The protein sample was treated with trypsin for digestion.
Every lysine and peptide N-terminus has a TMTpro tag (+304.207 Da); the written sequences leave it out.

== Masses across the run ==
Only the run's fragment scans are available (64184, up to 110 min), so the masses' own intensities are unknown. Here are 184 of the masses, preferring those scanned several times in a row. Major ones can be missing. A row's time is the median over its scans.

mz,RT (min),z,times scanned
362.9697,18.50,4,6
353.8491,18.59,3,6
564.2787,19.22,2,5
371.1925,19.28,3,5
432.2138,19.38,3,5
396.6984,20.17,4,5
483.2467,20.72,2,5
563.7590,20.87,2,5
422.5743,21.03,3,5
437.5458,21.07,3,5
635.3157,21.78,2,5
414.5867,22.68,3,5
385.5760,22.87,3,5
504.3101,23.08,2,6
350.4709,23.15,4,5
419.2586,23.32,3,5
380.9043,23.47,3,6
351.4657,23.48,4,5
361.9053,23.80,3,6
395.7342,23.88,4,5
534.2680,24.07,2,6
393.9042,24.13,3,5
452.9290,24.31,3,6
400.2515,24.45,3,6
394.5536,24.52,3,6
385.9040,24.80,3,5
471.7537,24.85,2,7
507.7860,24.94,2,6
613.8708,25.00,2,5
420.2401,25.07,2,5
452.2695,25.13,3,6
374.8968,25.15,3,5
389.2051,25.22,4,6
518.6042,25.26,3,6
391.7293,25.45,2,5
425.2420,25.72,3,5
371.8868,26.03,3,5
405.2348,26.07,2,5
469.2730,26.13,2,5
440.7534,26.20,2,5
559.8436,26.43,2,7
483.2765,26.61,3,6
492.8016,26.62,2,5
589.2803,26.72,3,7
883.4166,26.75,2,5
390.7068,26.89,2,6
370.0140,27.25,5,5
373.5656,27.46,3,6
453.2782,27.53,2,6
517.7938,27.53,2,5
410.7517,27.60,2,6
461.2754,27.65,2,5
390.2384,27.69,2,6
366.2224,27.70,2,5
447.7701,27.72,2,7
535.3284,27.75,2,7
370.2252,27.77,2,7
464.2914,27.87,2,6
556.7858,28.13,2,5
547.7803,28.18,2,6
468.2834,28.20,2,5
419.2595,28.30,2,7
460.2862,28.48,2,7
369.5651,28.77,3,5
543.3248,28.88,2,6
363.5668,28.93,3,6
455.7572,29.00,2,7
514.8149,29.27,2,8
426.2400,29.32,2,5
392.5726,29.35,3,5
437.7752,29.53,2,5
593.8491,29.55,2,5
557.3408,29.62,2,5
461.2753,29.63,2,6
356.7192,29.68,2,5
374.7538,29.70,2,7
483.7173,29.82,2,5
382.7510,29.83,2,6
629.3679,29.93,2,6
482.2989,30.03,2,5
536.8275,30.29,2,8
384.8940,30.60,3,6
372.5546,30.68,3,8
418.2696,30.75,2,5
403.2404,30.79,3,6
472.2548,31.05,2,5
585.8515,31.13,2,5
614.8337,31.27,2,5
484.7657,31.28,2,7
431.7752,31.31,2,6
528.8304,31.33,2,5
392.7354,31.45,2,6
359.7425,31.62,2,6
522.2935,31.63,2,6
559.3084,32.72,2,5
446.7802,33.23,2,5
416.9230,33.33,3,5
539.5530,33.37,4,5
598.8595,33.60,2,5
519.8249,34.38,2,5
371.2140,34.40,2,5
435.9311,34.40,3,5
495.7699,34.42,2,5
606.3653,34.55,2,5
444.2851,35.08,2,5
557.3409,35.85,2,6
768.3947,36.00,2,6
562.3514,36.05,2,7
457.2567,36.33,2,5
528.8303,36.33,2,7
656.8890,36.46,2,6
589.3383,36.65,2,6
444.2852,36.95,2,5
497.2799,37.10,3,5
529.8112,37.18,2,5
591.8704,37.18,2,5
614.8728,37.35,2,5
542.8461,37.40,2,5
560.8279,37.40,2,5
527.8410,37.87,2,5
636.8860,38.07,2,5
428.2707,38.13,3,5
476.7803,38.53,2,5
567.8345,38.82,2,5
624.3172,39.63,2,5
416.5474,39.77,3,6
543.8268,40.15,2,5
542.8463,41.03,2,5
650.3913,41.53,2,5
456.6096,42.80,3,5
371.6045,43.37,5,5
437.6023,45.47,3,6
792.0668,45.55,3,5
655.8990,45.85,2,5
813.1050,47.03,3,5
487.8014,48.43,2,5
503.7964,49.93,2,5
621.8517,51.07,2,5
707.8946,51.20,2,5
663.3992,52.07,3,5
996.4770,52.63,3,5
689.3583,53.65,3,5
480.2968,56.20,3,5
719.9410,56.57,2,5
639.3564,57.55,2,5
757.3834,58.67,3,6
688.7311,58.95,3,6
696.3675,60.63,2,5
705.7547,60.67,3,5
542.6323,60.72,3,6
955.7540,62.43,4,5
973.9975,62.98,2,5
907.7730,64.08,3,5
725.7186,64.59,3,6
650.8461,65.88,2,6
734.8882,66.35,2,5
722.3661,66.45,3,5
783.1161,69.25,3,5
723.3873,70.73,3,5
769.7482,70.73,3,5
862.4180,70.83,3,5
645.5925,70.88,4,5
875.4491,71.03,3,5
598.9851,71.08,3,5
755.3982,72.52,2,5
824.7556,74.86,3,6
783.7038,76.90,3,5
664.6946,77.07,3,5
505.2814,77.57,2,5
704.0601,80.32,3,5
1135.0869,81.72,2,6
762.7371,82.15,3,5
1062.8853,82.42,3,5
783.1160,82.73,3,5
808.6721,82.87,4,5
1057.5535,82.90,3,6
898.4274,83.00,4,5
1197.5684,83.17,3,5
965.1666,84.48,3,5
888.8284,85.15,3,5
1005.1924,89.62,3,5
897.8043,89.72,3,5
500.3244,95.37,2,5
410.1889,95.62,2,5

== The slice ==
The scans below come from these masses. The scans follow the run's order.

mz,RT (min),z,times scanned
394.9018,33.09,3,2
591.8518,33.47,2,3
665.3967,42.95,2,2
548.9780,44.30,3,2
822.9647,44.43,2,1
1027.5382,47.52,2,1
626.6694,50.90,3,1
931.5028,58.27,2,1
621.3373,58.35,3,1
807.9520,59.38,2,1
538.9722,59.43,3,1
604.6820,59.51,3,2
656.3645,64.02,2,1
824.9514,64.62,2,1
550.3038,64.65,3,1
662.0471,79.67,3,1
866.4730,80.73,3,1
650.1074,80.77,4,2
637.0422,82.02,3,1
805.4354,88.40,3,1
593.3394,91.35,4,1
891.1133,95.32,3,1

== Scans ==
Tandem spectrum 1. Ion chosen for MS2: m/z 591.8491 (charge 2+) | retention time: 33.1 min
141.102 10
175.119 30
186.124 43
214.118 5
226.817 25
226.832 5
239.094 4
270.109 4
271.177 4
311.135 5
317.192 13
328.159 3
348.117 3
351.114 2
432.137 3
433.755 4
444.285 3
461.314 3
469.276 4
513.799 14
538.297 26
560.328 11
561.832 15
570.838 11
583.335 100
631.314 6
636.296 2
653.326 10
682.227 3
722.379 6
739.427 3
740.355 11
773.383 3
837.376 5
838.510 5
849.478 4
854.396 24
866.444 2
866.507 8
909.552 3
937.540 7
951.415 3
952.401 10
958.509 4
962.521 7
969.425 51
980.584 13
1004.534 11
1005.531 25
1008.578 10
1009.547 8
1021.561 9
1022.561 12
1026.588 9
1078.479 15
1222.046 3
What each peak is:
y1 +R 175.119
y3 +AA 317.192
y6 +IYE 722.379
b1 +R 461.314
b4 +IYE 866.507
b4 2+ 433.755
b5 +A 937.540
b5 2+ 469.276
b6 +A 1008.578
b4-NH3 849.478
a4 838.510
a6 980.584
parent-NH3 2+ 583.335
Best match: RIYEAAR (confidence 60%)

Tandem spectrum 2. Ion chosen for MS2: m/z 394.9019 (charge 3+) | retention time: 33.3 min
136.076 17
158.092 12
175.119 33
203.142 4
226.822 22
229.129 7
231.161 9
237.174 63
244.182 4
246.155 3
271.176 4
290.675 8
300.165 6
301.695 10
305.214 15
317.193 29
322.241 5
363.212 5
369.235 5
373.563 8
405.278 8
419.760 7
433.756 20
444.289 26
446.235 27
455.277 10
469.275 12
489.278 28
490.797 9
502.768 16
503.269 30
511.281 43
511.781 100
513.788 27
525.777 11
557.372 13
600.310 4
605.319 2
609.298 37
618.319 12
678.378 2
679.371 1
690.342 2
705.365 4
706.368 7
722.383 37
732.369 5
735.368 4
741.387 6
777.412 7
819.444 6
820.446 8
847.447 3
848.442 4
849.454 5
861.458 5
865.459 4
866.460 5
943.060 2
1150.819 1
What each peak is:
y1 +R 175.119
y2 +A 246.155
y3 +A 317.193
y4 +E 446.235
y5 +Y 609.298
y6 +I 722.383
b1 2+ +R 231.161
b3 2+ +IY 369.235
b4 2+ +E 433.756
b5 2+ +A 469.275
y1-NH3 158.092
y2-NH3 229.129
y3-NH3 300.165
b2-NH3 557.372
imm. Y 136.076
intact tag 305.214
Best match: RIYEAAR (confidence 99%)

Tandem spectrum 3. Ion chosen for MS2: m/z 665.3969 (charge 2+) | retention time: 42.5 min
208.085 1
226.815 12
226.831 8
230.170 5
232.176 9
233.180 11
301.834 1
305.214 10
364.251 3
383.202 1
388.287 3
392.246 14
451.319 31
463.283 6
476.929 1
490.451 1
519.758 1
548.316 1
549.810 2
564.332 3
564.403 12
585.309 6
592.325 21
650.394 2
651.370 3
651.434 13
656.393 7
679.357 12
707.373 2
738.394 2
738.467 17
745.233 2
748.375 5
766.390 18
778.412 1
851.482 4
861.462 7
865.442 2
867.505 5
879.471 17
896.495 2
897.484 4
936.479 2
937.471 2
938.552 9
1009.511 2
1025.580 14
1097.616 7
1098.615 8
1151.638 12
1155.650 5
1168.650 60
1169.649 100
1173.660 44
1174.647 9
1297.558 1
What each peak is:
y1 +K 451.319
y2 +L 564.403
y3 +S 651.434
y4 +S 738.467
y5 +E 867.505
y6 +A 938.552
b1 +S 392.246
b2 +A 463.283
b3 +E 592.325
b4 +S 679.357
b5 +S 766.390
b6 +L 879.471
b5-H2O 748.375
b6-H2O 861.462
a1 364.251
a3 564.332
a5 738.394
a6 851.482
parent-H2O 2+ 656.393
intact tag 305.214
Best match: SAESSLK (confidence 95%)

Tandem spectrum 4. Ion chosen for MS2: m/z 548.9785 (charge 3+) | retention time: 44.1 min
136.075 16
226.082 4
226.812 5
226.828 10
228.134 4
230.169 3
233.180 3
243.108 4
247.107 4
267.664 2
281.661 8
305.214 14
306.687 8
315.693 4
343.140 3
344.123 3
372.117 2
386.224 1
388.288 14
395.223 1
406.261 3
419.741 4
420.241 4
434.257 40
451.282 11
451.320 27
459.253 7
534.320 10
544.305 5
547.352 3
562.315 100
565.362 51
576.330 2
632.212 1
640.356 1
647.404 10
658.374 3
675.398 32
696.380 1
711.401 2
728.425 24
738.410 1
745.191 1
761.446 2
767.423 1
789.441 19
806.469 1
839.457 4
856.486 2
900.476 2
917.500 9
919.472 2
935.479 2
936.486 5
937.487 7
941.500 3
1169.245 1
What each peak is:
y1 +K 451.320
y2 +N 565.362
y3 +Y 728.425
y4 +Q 856.486
b1 +E 434.257
b2 +Q 562.315
b3 +I 675.398
b4 +N 789.441
b5 +Q 917.500
y2-H2O 547.352
y3-NH3 711.401
y4-NH3 839.457
b2-H2O 544.305
b3-NH3 658.374
b5-NH3 900.476
a1 406.261
a2 534.320
a3 647.404
a4 761.446
int IN 228.134
int NQ 243.108
imm. Y 136.075
intact tag 305.214
Best match: EQINQYNK (confidence 99%)

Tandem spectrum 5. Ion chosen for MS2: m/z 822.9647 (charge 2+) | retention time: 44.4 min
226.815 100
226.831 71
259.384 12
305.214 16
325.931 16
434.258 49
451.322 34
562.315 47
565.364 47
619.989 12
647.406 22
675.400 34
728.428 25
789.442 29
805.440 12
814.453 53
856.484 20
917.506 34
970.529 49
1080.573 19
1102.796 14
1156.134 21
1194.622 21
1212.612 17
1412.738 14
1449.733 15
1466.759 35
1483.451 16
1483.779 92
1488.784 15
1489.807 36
The same neutral mass as scan 4, in a different charge state and at about the same time. The peaks in common include scan 4's b2, b3, b4, b5, y1, y2, y3 and y4.
What each peak is:
y1 +K 451.322
y2 +N 565.364
y3 +Y 728.428
y4 +Q 856.484
y5 +N 970.529
b1 +E 434.258
b2 +Q 562.315
b3 +I 675.400
b4 +N 789.442
b5 +Q 917.506
b6 +Y 1080.573
b7 +N 1194.622
a3 647.406
parent-NH3 2+ 814.453
intact tag 305.214
Best match: EQINQYNK (confidence 99%)

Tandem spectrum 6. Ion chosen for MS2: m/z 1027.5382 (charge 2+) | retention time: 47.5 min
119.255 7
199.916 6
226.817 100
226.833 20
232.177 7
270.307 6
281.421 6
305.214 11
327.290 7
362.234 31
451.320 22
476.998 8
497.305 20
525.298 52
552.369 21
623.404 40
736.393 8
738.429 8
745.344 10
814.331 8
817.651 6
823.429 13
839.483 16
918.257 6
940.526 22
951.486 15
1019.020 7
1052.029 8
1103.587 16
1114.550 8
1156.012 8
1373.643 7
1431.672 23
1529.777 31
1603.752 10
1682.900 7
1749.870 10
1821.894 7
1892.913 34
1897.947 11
What each peak is:
y1 +K 451.320
y2 +T 552.369
y3 +A 623.404
y4 +D 738.429
y5 +T 839.483
y6 +T 940.526
y7 +Y 1103.587
y11 1529.777
b1 +G 362.234
b2 +Y 525.298
b4 +PN 736.393
b5 +S 823.429
b6 +Q 951.486
b7 +Y 1114.550
b10 +TTD 1431.672
b12 +AT 1603.752
a2 497.305
parent-NH3 2+ 1019.020
intact tag 305.214
Best match: GYPNSQYTTDATK (confidence 99%)

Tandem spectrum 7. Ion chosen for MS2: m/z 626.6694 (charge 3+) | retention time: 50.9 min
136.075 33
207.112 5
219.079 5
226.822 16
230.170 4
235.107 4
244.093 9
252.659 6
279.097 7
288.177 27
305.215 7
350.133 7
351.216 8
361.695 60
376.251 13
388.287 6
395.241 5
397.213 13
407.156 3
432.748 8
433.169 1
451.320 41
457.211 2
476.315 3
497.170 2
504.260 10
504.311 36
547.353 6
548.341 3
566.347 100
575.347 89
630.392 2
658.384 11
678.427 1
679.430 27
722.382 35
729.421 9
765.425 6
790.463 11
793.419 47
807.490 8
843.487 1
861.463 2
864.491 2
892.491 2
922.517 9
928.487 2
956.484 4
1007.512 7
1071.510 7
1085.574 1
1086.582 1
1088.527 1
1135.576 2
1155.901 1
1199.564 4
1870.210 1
What each peak is:
y1 +K 451.320
y2 +D 566.347
y3 +I 679.430
y4 +Q 807.490
y5 +D 922.517
y6 +Y 1085.574
b1 +A 376.251
b2 +Q 504.311
b3 +A 575.347
b4 +M(+15.99) 722.382
b5 +A 793.419
b6 +Y 956.484
b7 +D 1071.510
b8 +Q 1199.564
y2-H2O 548.341
y4-NH3 790.463
y4-H2O 2+ 395.241
b4-CH4SO 658.384
b5-CH4SO 729.421
b6-CH4SO 892.491
b7-CH4SO 1007.512
b8-CH4SO 1135.576
a2 476.315
a3 547.353
a5 765.425
a6 928.487
int AY-CO 207.112
int AM(+15.99) 219.079
int AY 235.107
int DQ 244.093
int YD 279.097
int AYD 350.133
int YDQ 407.156
int M(+15.99)AYD 497.170
imm. Y 136.075
intact tag 305.215
y6 isotope 1086.582
Best match: AQAM(+15.99)AYDQIDK (confidence 99%)

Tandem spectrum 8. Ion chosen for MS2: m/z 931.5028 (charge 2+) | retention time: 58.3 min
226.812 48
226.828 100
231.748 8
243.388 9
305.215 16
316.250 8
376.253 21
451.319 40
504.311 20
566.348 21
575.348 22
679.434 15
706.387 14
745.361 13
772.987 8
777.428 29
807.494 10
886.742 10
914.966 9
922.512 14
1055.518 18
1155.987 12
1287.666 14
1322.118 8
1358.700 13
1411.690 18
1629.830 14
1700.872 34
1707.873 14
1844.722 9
Compared with scan 7, this peptide measures about 16.00 Da lighter. Shared peaks include scan 7's b1, b2, b3, y1, y2, y3, y4 and y5. Moved by the same mass: scan 7's b4 to 706.387, b5 to 777.428, b7 to 1055.518.
What each peak is:
y1 +K 451.319
y2 +D 566.348
y3 +I 679.434
y4 +Q 807.494
y5 +D 922.512
y8 +MAY 1287.666
y9 +A 1358.700
b1 +A 376.253
b2 +Q 504.311
b3 +A 575.348
b4 +M 706.387
b5 +A 777.428
b7 +YD 1055.518
b10 +QID 1411.690
intact tag 305.215
Best match: AQAMAYDQIDK (confidence 99%)

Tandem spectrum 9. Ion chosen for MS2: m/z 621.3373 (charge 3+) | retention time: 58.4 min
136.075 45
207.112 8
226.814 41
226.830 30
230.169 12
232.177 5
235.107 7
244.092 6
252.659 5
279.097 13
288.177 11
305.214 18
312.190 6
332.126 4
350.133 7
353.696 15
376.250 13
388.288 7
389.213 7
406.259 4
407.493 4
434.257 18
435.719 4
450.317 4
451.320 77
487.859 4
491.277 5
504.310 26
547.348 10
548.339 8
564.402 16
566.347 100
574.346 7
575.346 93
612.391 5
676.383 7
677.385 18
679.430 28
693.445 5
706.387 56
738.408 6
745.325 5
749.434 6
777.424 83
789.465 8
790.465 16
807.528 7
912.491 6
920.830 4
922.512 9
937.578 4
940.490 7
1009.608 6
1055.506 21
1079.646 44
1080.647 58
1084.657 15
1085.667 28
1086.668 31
Same neutral mass as scan 8, in a different charge state and at about the same time. Shared peaks include that scan's b3, b4, b5, b7, y1, y2, y3 and y5.
What each peak is:
y1 +K 451.320
y2 +D 566.347
y3 +I 679.430
y5 +DQ 922.512
b1 +A 376.250
b2 +Q 504.310
b3 +A 575.346
b4 +M 706.387
b5 +A 777.424
b6 +Y 940.490
b7 +D 1055.506
y2-H2O 548.339
y4-NH3 790.465
a3 547.348
a5 749.434
a6 912.491
int AY-CO 207.112
int AY 235.107
int DQ 244.092
int YD 279.097
int AYD 350.133
imm. Y 136.075
intact tag 305.214
Best match: AQAMAYDQIDK (confidence 99%)

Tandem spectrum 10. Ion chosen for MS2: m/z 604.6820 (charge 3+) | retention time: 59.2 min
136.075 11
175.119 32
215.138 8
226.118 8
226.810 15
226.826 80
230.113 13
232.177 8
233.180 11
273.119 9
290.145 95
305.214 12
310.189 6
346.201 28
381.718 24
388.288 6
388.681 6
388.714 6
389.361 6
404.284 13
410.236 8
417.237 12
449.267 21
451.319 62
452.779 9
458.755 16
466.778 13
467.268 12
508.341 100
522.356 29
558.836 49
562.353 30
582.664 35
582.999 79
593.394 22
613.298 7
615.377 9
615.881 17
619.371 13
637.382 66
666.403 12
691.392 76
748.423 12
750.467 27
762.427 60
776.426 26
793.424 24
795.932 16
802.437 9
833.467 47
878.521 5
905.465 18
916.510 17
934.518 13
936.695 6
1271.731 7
What each peak is: -
Best match: none found

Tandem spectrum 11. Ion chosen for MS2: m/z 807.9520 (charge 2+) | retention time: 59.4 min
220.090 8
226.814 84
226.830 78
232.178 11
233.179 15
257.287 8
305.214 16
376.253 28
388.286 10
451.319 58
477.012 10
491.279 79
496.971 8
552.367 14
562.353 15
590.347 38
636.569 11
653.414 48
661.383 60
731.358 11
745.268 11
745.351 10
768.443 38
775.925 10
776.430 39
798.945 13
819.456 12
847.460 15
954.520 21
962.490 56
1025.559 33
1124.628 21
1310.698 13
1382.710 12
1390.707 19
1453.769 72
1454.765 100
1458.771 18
What each peak is:
y1 +K 451.319
y2 +T 552.367
y3 +T 653.414
y4 +D 768.443
y5 +W 954.520
y6 +A 1025.559
y7 +V 1124.628
b1 +A 376.253
b2 +D 491.279
b3 +V 590.347
b4 +A 661.383
b5 +W 847.460
b6 +D 962.490
a3 562.353
parent-H2O 2+ 798.945
intact tag 305.214
Best match: ADVAWDTTK (confidence 99%)

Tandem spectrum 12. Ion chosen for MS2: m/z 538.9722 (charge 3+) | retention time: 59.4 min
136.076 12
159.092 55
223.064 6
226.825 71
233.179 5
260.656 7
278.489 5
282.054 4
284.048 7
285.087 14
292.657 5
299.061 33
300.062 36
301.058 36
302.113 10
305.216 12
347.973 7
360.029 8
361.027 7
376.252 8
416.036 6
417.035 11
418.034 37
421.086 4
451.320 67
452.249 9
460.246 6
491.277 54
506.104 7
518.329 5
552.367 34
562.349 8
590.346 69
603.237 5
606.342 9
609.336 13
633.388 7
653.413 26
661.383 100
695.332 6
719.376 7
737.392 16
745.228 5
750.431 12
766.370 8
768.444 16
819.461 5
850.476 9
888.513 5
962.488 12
Same neutral mass as scan 11, in a different charge state and at about the same time. Recurring here: scan 11's b2, b3, b4, b6, y1, y2, y3 and y4.
What each peak is:
y1 +K 451.320
y2 +T 552.367
y3 +T 653.413
y4 +D 768.444
b1 +A 376.252
b2 +D 491.277
b3 +V 590.346
b4 +A 661.383
b6 +WD 962.488
y4-H2O 750.431
a3 562.349
a4 633.388
int WD 302.113
imm. W 159.092
intact tag 305.216
Best match: ADVAWDTTK (confidence 99%)

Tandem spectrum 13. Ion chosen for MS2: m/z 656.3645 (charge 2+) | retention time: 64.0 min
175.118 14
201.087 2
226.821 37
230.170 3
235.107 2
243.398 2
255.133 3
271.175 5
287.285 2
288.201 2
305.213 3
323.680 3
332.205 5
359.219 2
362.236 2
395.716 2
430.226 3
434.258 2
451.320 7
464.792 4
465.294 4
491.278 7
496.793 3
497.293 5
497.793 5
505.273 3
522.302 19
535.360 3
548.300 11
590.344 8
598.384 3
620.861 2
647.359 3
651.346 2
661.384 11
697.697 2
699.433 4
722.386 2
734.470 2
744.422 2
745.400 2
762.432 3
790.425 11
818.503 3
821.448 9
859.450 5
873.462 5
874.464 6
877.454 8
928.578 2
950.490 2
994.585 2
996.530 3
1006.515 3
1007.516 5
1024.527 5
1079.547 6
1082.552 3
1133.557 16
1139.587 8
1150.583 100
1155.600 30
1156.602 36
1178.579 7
What each peak is:
y1 +R 175.118
y2 +L 288.201
y4 +SF 522.302
y5 +E 651.346
y6 +A 722.386
y7 +V 821.448
y8 +E 950.490
b1 +G 362.236
b2 +E 491.278
b3 +V 590.344
b4 +A 661.384
b5 +E 790.425
b6 +S 877.454
b7 +F 1024.527
y2-NH3 271.175
y4-NH3 505.273
b6-H2O 859.450
b7-H2O 1006.515
a5 762.432
a7 996.530
parent-H2O 2+ 647.359
intact tag 305.213
Best match: GEVAESFLR (confidence 99%)

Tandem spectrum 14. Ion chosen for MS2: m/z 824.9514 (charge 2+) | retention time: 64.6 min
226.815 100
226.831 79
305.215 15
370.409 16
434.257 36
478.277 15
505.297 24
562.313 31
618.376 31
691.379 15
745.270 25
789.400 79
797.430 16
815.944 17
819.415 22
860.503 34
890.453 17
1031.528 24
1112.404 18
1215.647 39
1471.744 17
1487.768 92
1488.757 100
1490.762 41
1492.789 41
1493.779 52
What each peak is:
y7 789.400
y9 +LE 1031.528
y11 +AL 1215.647
b1 +E 434.257
b2 +A 505.297
b3 +L 618.376
b5 +LE 860.503
parent-H2O 2+ 815.944
intact tag 305.215
Best match: EALLEPQNAGFR (confidence 90%)

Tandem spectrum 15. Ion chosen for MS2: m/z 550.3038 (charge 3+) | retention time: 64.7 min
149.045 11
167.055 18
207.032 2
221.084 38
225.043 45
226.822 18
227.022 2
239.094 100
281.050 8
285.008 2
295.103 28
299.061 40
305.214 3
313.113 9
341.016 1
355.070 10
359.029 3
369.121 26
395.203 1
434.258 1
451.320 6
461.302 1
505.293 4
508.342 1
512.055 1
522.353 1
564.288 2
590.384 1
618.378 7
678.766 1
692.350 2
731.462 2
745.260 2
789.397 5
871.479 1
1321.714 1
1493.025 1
Same neutral mass as scan 14, in a different charge state and at about the same time. Recurring here: that scan's b1, b2, b3 and y7.
What each peak is:
y5 564.288
y6 +Q 692.350
y7 +P 789.397
y7 2+ 395.203
b1 +E 434.258
b2 +A 505.293
b3 +L 618.378
b4 +L 731.462
a3 590.384
intact tag 305.214
Best match: EALLEPQNAGFR (confidence 90%)

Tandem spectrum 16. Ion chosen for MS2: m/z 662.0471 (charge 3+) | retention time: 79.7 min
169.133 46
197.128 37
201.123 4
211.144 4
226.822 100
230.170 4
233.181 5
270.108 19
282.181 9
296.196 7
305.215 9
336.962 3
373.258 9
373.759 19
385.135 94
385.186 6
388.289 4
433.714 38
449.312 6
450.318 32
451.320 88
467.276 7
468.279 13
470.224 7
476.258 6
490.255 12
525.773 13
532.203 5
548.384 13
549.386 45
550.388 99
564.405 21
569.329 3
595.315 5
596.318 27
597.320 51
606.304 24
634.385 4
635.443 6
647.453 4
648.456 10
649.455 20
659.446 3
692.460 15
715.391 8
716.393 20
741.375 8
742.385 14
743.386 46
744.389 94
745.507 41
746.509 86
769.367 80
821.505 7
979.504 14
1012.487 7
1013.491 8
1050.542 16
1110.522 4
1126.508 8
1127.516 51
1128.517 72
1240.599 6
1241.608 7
What each peak is:
y1 +K 451.320
y2 +L 564.405
y3 +A 635.443
y4 +G 692.460
y5 +E 821.505
b3 +GDQ(+0.98) 606.304
b4 +Y 769.367
b6 +PI 979.504
b7 +A 1050.542
a4 741.375
intact tag 305.215
Best match: GDQ(+0.98)YPIALEGALK (confidence 95%)

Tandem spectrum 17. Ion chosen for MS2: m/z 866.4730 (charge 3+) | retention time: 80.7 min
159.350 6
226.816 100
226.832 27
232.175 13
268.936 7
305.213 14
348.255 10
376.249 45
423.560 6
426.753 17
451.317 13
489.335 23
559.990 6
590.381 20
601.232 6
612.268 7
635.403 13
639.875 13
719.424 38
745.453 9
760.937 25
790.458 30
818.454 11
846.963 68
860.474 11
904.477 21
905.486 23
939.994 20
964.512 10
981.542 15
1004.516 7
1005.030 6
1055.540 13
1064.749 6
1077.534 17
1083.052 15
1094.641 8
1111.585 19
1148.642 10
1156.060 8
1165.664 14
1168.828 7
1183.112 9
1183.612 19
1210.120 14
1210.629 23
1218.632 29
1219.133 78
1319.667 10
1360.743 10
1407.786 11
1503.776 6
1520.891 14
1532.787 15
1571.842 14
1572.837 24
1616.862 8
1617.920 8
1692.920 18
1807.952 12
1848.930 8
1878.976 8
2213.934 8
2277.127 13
What each peak is:
y1 +K 451.317
y4 2+ +NMR 426.753
y5 +E 981.542
y7 +AI 1165.664
y8 2+ +L 639.875
y9 +E 1407.786
y10 2+ +I 760.937
y11 2+ +D 818.454
y12 +G 1692.920
y12 2+ 846.963
y13 +N(+0.98) 1807.952
y13 2+ 904.477
y14 +A 1878.976
y14 2+ 939.994
y15 2+ +E 1004.516
y17 2+ +LT 1111.585
b1 +A 376.249
b2 +L 489.335
b3 +T 590.381
b4 +E 719.424
b5 +A 790.458
b6 +N(+0.98) 905.486
b8 +GD 1077.534
b10 +IE 1319.667
b12 +LA 1503.776
b13 +I 1616.862
y5-NH3 964.512
y7-NH3 1148.642
a1 348.255
parent-H2O 3+ 860.474
intact tag 305.213
Best match: ALTEAN(+0.98)GDIELAIENMRK (confidence 99%)

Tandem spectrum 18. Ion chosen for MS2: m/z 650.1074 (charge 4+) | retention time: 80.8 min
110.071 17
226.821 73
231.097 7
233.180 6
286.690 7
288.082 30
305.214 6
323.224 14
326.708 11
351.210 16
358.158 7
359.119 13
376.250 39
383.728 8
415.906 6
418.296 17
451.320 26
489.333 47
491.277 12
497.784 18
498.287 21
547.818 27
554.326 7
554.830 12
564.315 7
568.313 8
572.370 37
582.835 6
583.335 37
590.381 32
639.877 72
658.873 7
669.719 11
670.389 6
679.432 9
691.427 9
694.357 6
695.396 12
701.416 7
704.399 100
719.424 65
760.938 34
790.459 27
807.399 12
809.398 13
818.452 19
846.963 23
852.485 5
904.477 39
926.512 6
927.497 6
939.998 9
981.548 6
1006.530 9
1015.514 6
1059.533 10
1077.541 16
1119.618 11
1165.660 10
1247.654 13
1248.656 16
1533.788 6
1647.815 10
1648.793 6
The same neutral mass as scan 17, at another charge and at about the same time. Shared peaks include scan 17's y5, y7, y8 2+, y10 2+, y11 2+, y12 2+, y13 2+ and y14 2+.
What each peak is:
y1 +K 451.320
y5 981.548
y5 2+ 491.277
y6 2+ +I 547.818
y7 +A 1165.660
y7 2+ 583.335
y8 2+ +L 639.877
y9 2+ +E 704.399
y10 2+ +I 760.938
y11 2+ +D 818.452
y12 2+ +G 846.963
y13 2+ +N(+0.98) 904.477
y14 2+ +A 939.998
b1 +A 376.250
b2 +L 489.333
b3 +T 590.381
b4 +E 719.424
b5 +A 790.459
b8 +N(+0.98)GD 1077.541
y9-H2O 2+ 695.396
b3-H2O 572.370
b4-H2O 701.416
b8-H2O 1059.533
a4 691.427
int TE 231.097
int N(+0.98)GD 288.082
int DIE 358.158
int AN(+0.98)GD 359.119
intact tag 305.214
Best match: ALTEAN(+0.98)GDIELAIENMRK (confidence 99%)

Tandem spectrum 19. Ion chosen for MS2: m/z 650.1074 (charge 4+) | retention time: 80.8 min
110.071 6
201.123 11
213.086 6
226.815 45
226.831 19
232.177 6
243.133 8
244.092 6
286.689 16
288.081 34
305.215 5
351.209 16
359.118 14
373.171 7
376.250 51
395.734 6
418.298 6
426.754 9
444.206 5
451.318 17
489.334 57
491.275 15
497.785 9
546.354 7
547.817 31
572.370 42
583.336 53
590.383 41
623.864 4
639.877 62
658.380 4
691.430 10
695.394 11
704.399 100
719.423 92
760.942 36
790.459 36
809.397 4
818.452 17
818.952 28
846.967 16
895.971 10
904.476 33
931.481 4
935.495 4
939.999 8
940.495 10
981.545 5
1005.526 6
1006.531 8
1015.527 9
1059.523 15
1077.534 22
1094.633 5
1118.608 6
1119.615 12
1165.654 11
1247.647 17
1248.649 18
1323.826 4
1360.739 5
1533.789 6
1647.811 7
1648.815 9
Same precursor as scan 18 and at about the same time. Shared peaks include scan 18's y7 2+, y8 2+, y9 2+, y10 2+, y11 2+, y12 2+, y13 2+ and y14 2+.
What each peak is:
y1 +K 451.318
y4 2+ +NMR 426.754
y5 +E 981.545
y5 2+ 491.275
y6 +I 1094.633
y6 2+ 547.817
y7 +A 1165.654
y7 2+ 583.336
y8 2+ +L 639.877
y9 2+ +E 704.399
y10 2+ +I 760.942
y11 2+ +D 818.452
y12 2+ +G 846.967
y13 2+ +N(+0.98) 904.476
y14 2+ +A 939.999
b1 +A 376.250
b2 +L 489.334
b3 +T 590.383
b4 +E 719.423
b5 +A 790.459
b8 +N(+0.98)GD 1077.534
y9-H2O 2+ 695.394
y13-NH3 2+ 895.971
y14-NH3 2+ 931.481
b3-H2O 572.370
b8-H2O 1059.523
a4 691.430
int IE 243.133
int EN 244.092
int N(+0.98)GD 288.081
int AN(+0.98)GD 359.118
intact tag 305.215
y11 2+ isotope 818.952
y14 2+ isotope 940.495
Best match: ALTEAN(+0.98)GDIELAIENMRK (confidence 98%)

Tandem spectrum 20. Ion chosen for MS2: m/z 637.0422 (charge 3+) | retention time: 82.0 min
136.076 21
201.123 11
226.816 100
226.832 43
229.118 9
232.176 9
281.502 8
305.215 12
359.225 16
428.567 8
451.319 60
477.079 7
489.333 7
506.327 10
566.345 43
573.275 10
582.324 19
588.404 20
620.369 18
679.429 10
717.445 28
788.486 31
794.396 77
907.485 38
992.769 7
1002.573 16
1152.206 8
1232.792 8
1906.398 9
What each peak is:
y1 +K 451.319
y2 +D 566.345
y3 +I 679.429
b2 +IA 489.333
b3 +V 588.404
b4 +E 717.445
b5 +A 788.486
b7 +VD 1002.573
intact tag 305.215
Best match: IAVEAVDLDIDK (confidence 99%)

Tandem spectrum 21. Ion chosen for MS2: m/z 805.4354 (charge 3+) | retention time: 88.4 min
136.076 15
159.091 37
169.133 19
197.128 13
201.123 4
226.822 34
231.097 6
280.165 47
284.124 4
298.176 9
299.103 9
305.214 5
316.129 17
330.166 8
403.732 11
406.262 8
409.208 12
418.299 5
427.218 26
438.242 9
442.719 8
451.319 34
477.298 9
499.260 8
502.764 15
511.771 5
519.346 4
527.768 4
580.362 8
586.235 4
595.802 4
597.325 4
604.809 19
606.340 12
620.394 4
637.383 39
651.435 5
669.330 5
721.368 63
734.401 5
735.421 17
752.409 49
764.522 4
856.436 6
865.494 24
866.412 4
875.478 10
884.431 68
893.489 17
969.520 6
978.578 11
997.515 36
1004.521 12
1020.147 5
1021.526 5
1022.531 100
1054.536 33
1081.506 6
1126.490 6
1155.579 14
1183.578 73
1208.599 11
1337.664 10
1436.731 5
What each peak is:
y1 +K 451.319
y2 +E 580.362
y3 +G 637.383
y4 +D 752.409
y5 +L 865.494
y6 +L 978.578
b1 +L 418.299
b2 +T 519.346
b3 +T 620.394
b4 +D 735.421
b6 +AS 893.489
b7 +E 1022.531
b9 +WE 1337.664
b10 +V 1436.731
y4-H2O 734.401
b6-H2O 875.478
b7-H2O 1004.521
imm. W 159.091
intact tag 305.214
Best match: LTTDASEWEVLLDGEK (confidence 99%)

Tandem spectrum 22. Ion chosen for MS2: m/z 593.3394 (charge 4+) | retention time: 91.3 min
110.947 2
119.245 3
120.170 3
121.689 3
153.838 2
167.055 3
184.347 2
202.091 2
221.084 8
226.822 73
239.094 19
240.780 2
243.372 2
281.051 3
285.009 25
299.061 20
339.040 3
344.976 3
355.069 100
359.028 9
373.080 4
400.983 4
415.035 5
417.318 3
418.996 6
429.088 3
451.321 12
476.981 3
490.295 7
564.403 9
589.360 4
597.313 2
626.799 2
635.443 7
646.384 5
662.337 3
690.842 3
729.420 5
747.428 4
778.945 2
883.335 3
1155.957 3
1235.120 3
What each peak is:
y1 +K 451.321
y2 +L 564.403
y3 +A 635.443
b3 +GGA 490.295
b4 +V 589.360
b5 +G 646.384
b6 +T 747.428
b6-H2O 729.420
Best match: GGAVGTLMSNMGLELALK (confidence 90%)

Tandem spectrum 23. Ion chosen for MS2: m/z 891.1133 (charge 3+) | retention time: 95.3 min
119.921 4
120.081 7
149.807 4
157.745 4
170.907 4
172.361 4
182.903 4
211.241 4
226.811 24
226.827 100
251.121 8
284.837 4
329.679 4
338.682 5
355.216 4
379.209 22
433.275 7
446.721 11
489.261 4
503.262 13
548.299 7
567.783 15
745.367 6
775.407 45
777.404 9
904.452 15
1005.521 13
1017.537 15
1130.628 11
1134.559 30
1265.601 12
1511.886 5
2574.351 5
What each peak is:
y3 +GFR 379.209
y7 775.407
y8 +E 904.452
y9 +L 1017.537
y10 +L 1130.628
b1 +Q 433.275
b2 +D 548.299
b4 +QT 777.404
b6 +DI 1005.521
b7 +E 1134.559
b8 +M 1265.601
imm. F 120.081
Best match: QDQTDIEMFELLEPIADGFR (confidence 99%)

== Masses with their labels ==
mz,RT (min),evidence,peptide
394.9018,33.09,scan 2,RIYEAAR
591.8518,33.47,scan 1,RIYEAAR (uncertain)
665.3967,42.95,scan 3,SAESSLK
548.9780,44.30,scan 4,EQINQYNK
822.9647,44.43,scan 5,EQINQYNK
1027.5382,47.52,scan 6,GYPNSQYTTDATK
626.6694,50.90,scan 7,AQAM(+15.99)AYDQIDK
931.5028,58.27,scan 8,AQAMAYDQIDK
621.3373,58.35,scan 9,AQAMAYDQIDK
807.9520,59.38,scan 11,ADVAWDTTK
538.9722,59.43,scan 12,ADVAWDTTK
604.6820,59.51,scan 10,unknown
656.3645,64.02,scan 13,GEVAESFLR
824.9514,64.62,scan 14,EALLEPQNAGFR
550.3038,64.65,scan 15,EALLEPQNAGFR
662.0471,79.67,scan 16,GDQ(+0.98)YPIALEGALK
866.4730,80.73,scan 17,ALTEAN(+0.98)GDIELAIENMRK
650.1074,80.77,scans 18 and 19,ALTEAN(+0.98)GDIELAIENMRK
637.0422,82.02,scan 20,IAVEAVDLDIDK
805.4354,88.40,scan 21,LTTDASEWEVLLDGEK
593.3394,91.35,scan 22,GGAVGTLMSNMGLELALK
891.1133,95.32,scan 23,QDQTDIEMFELLEPIADGFR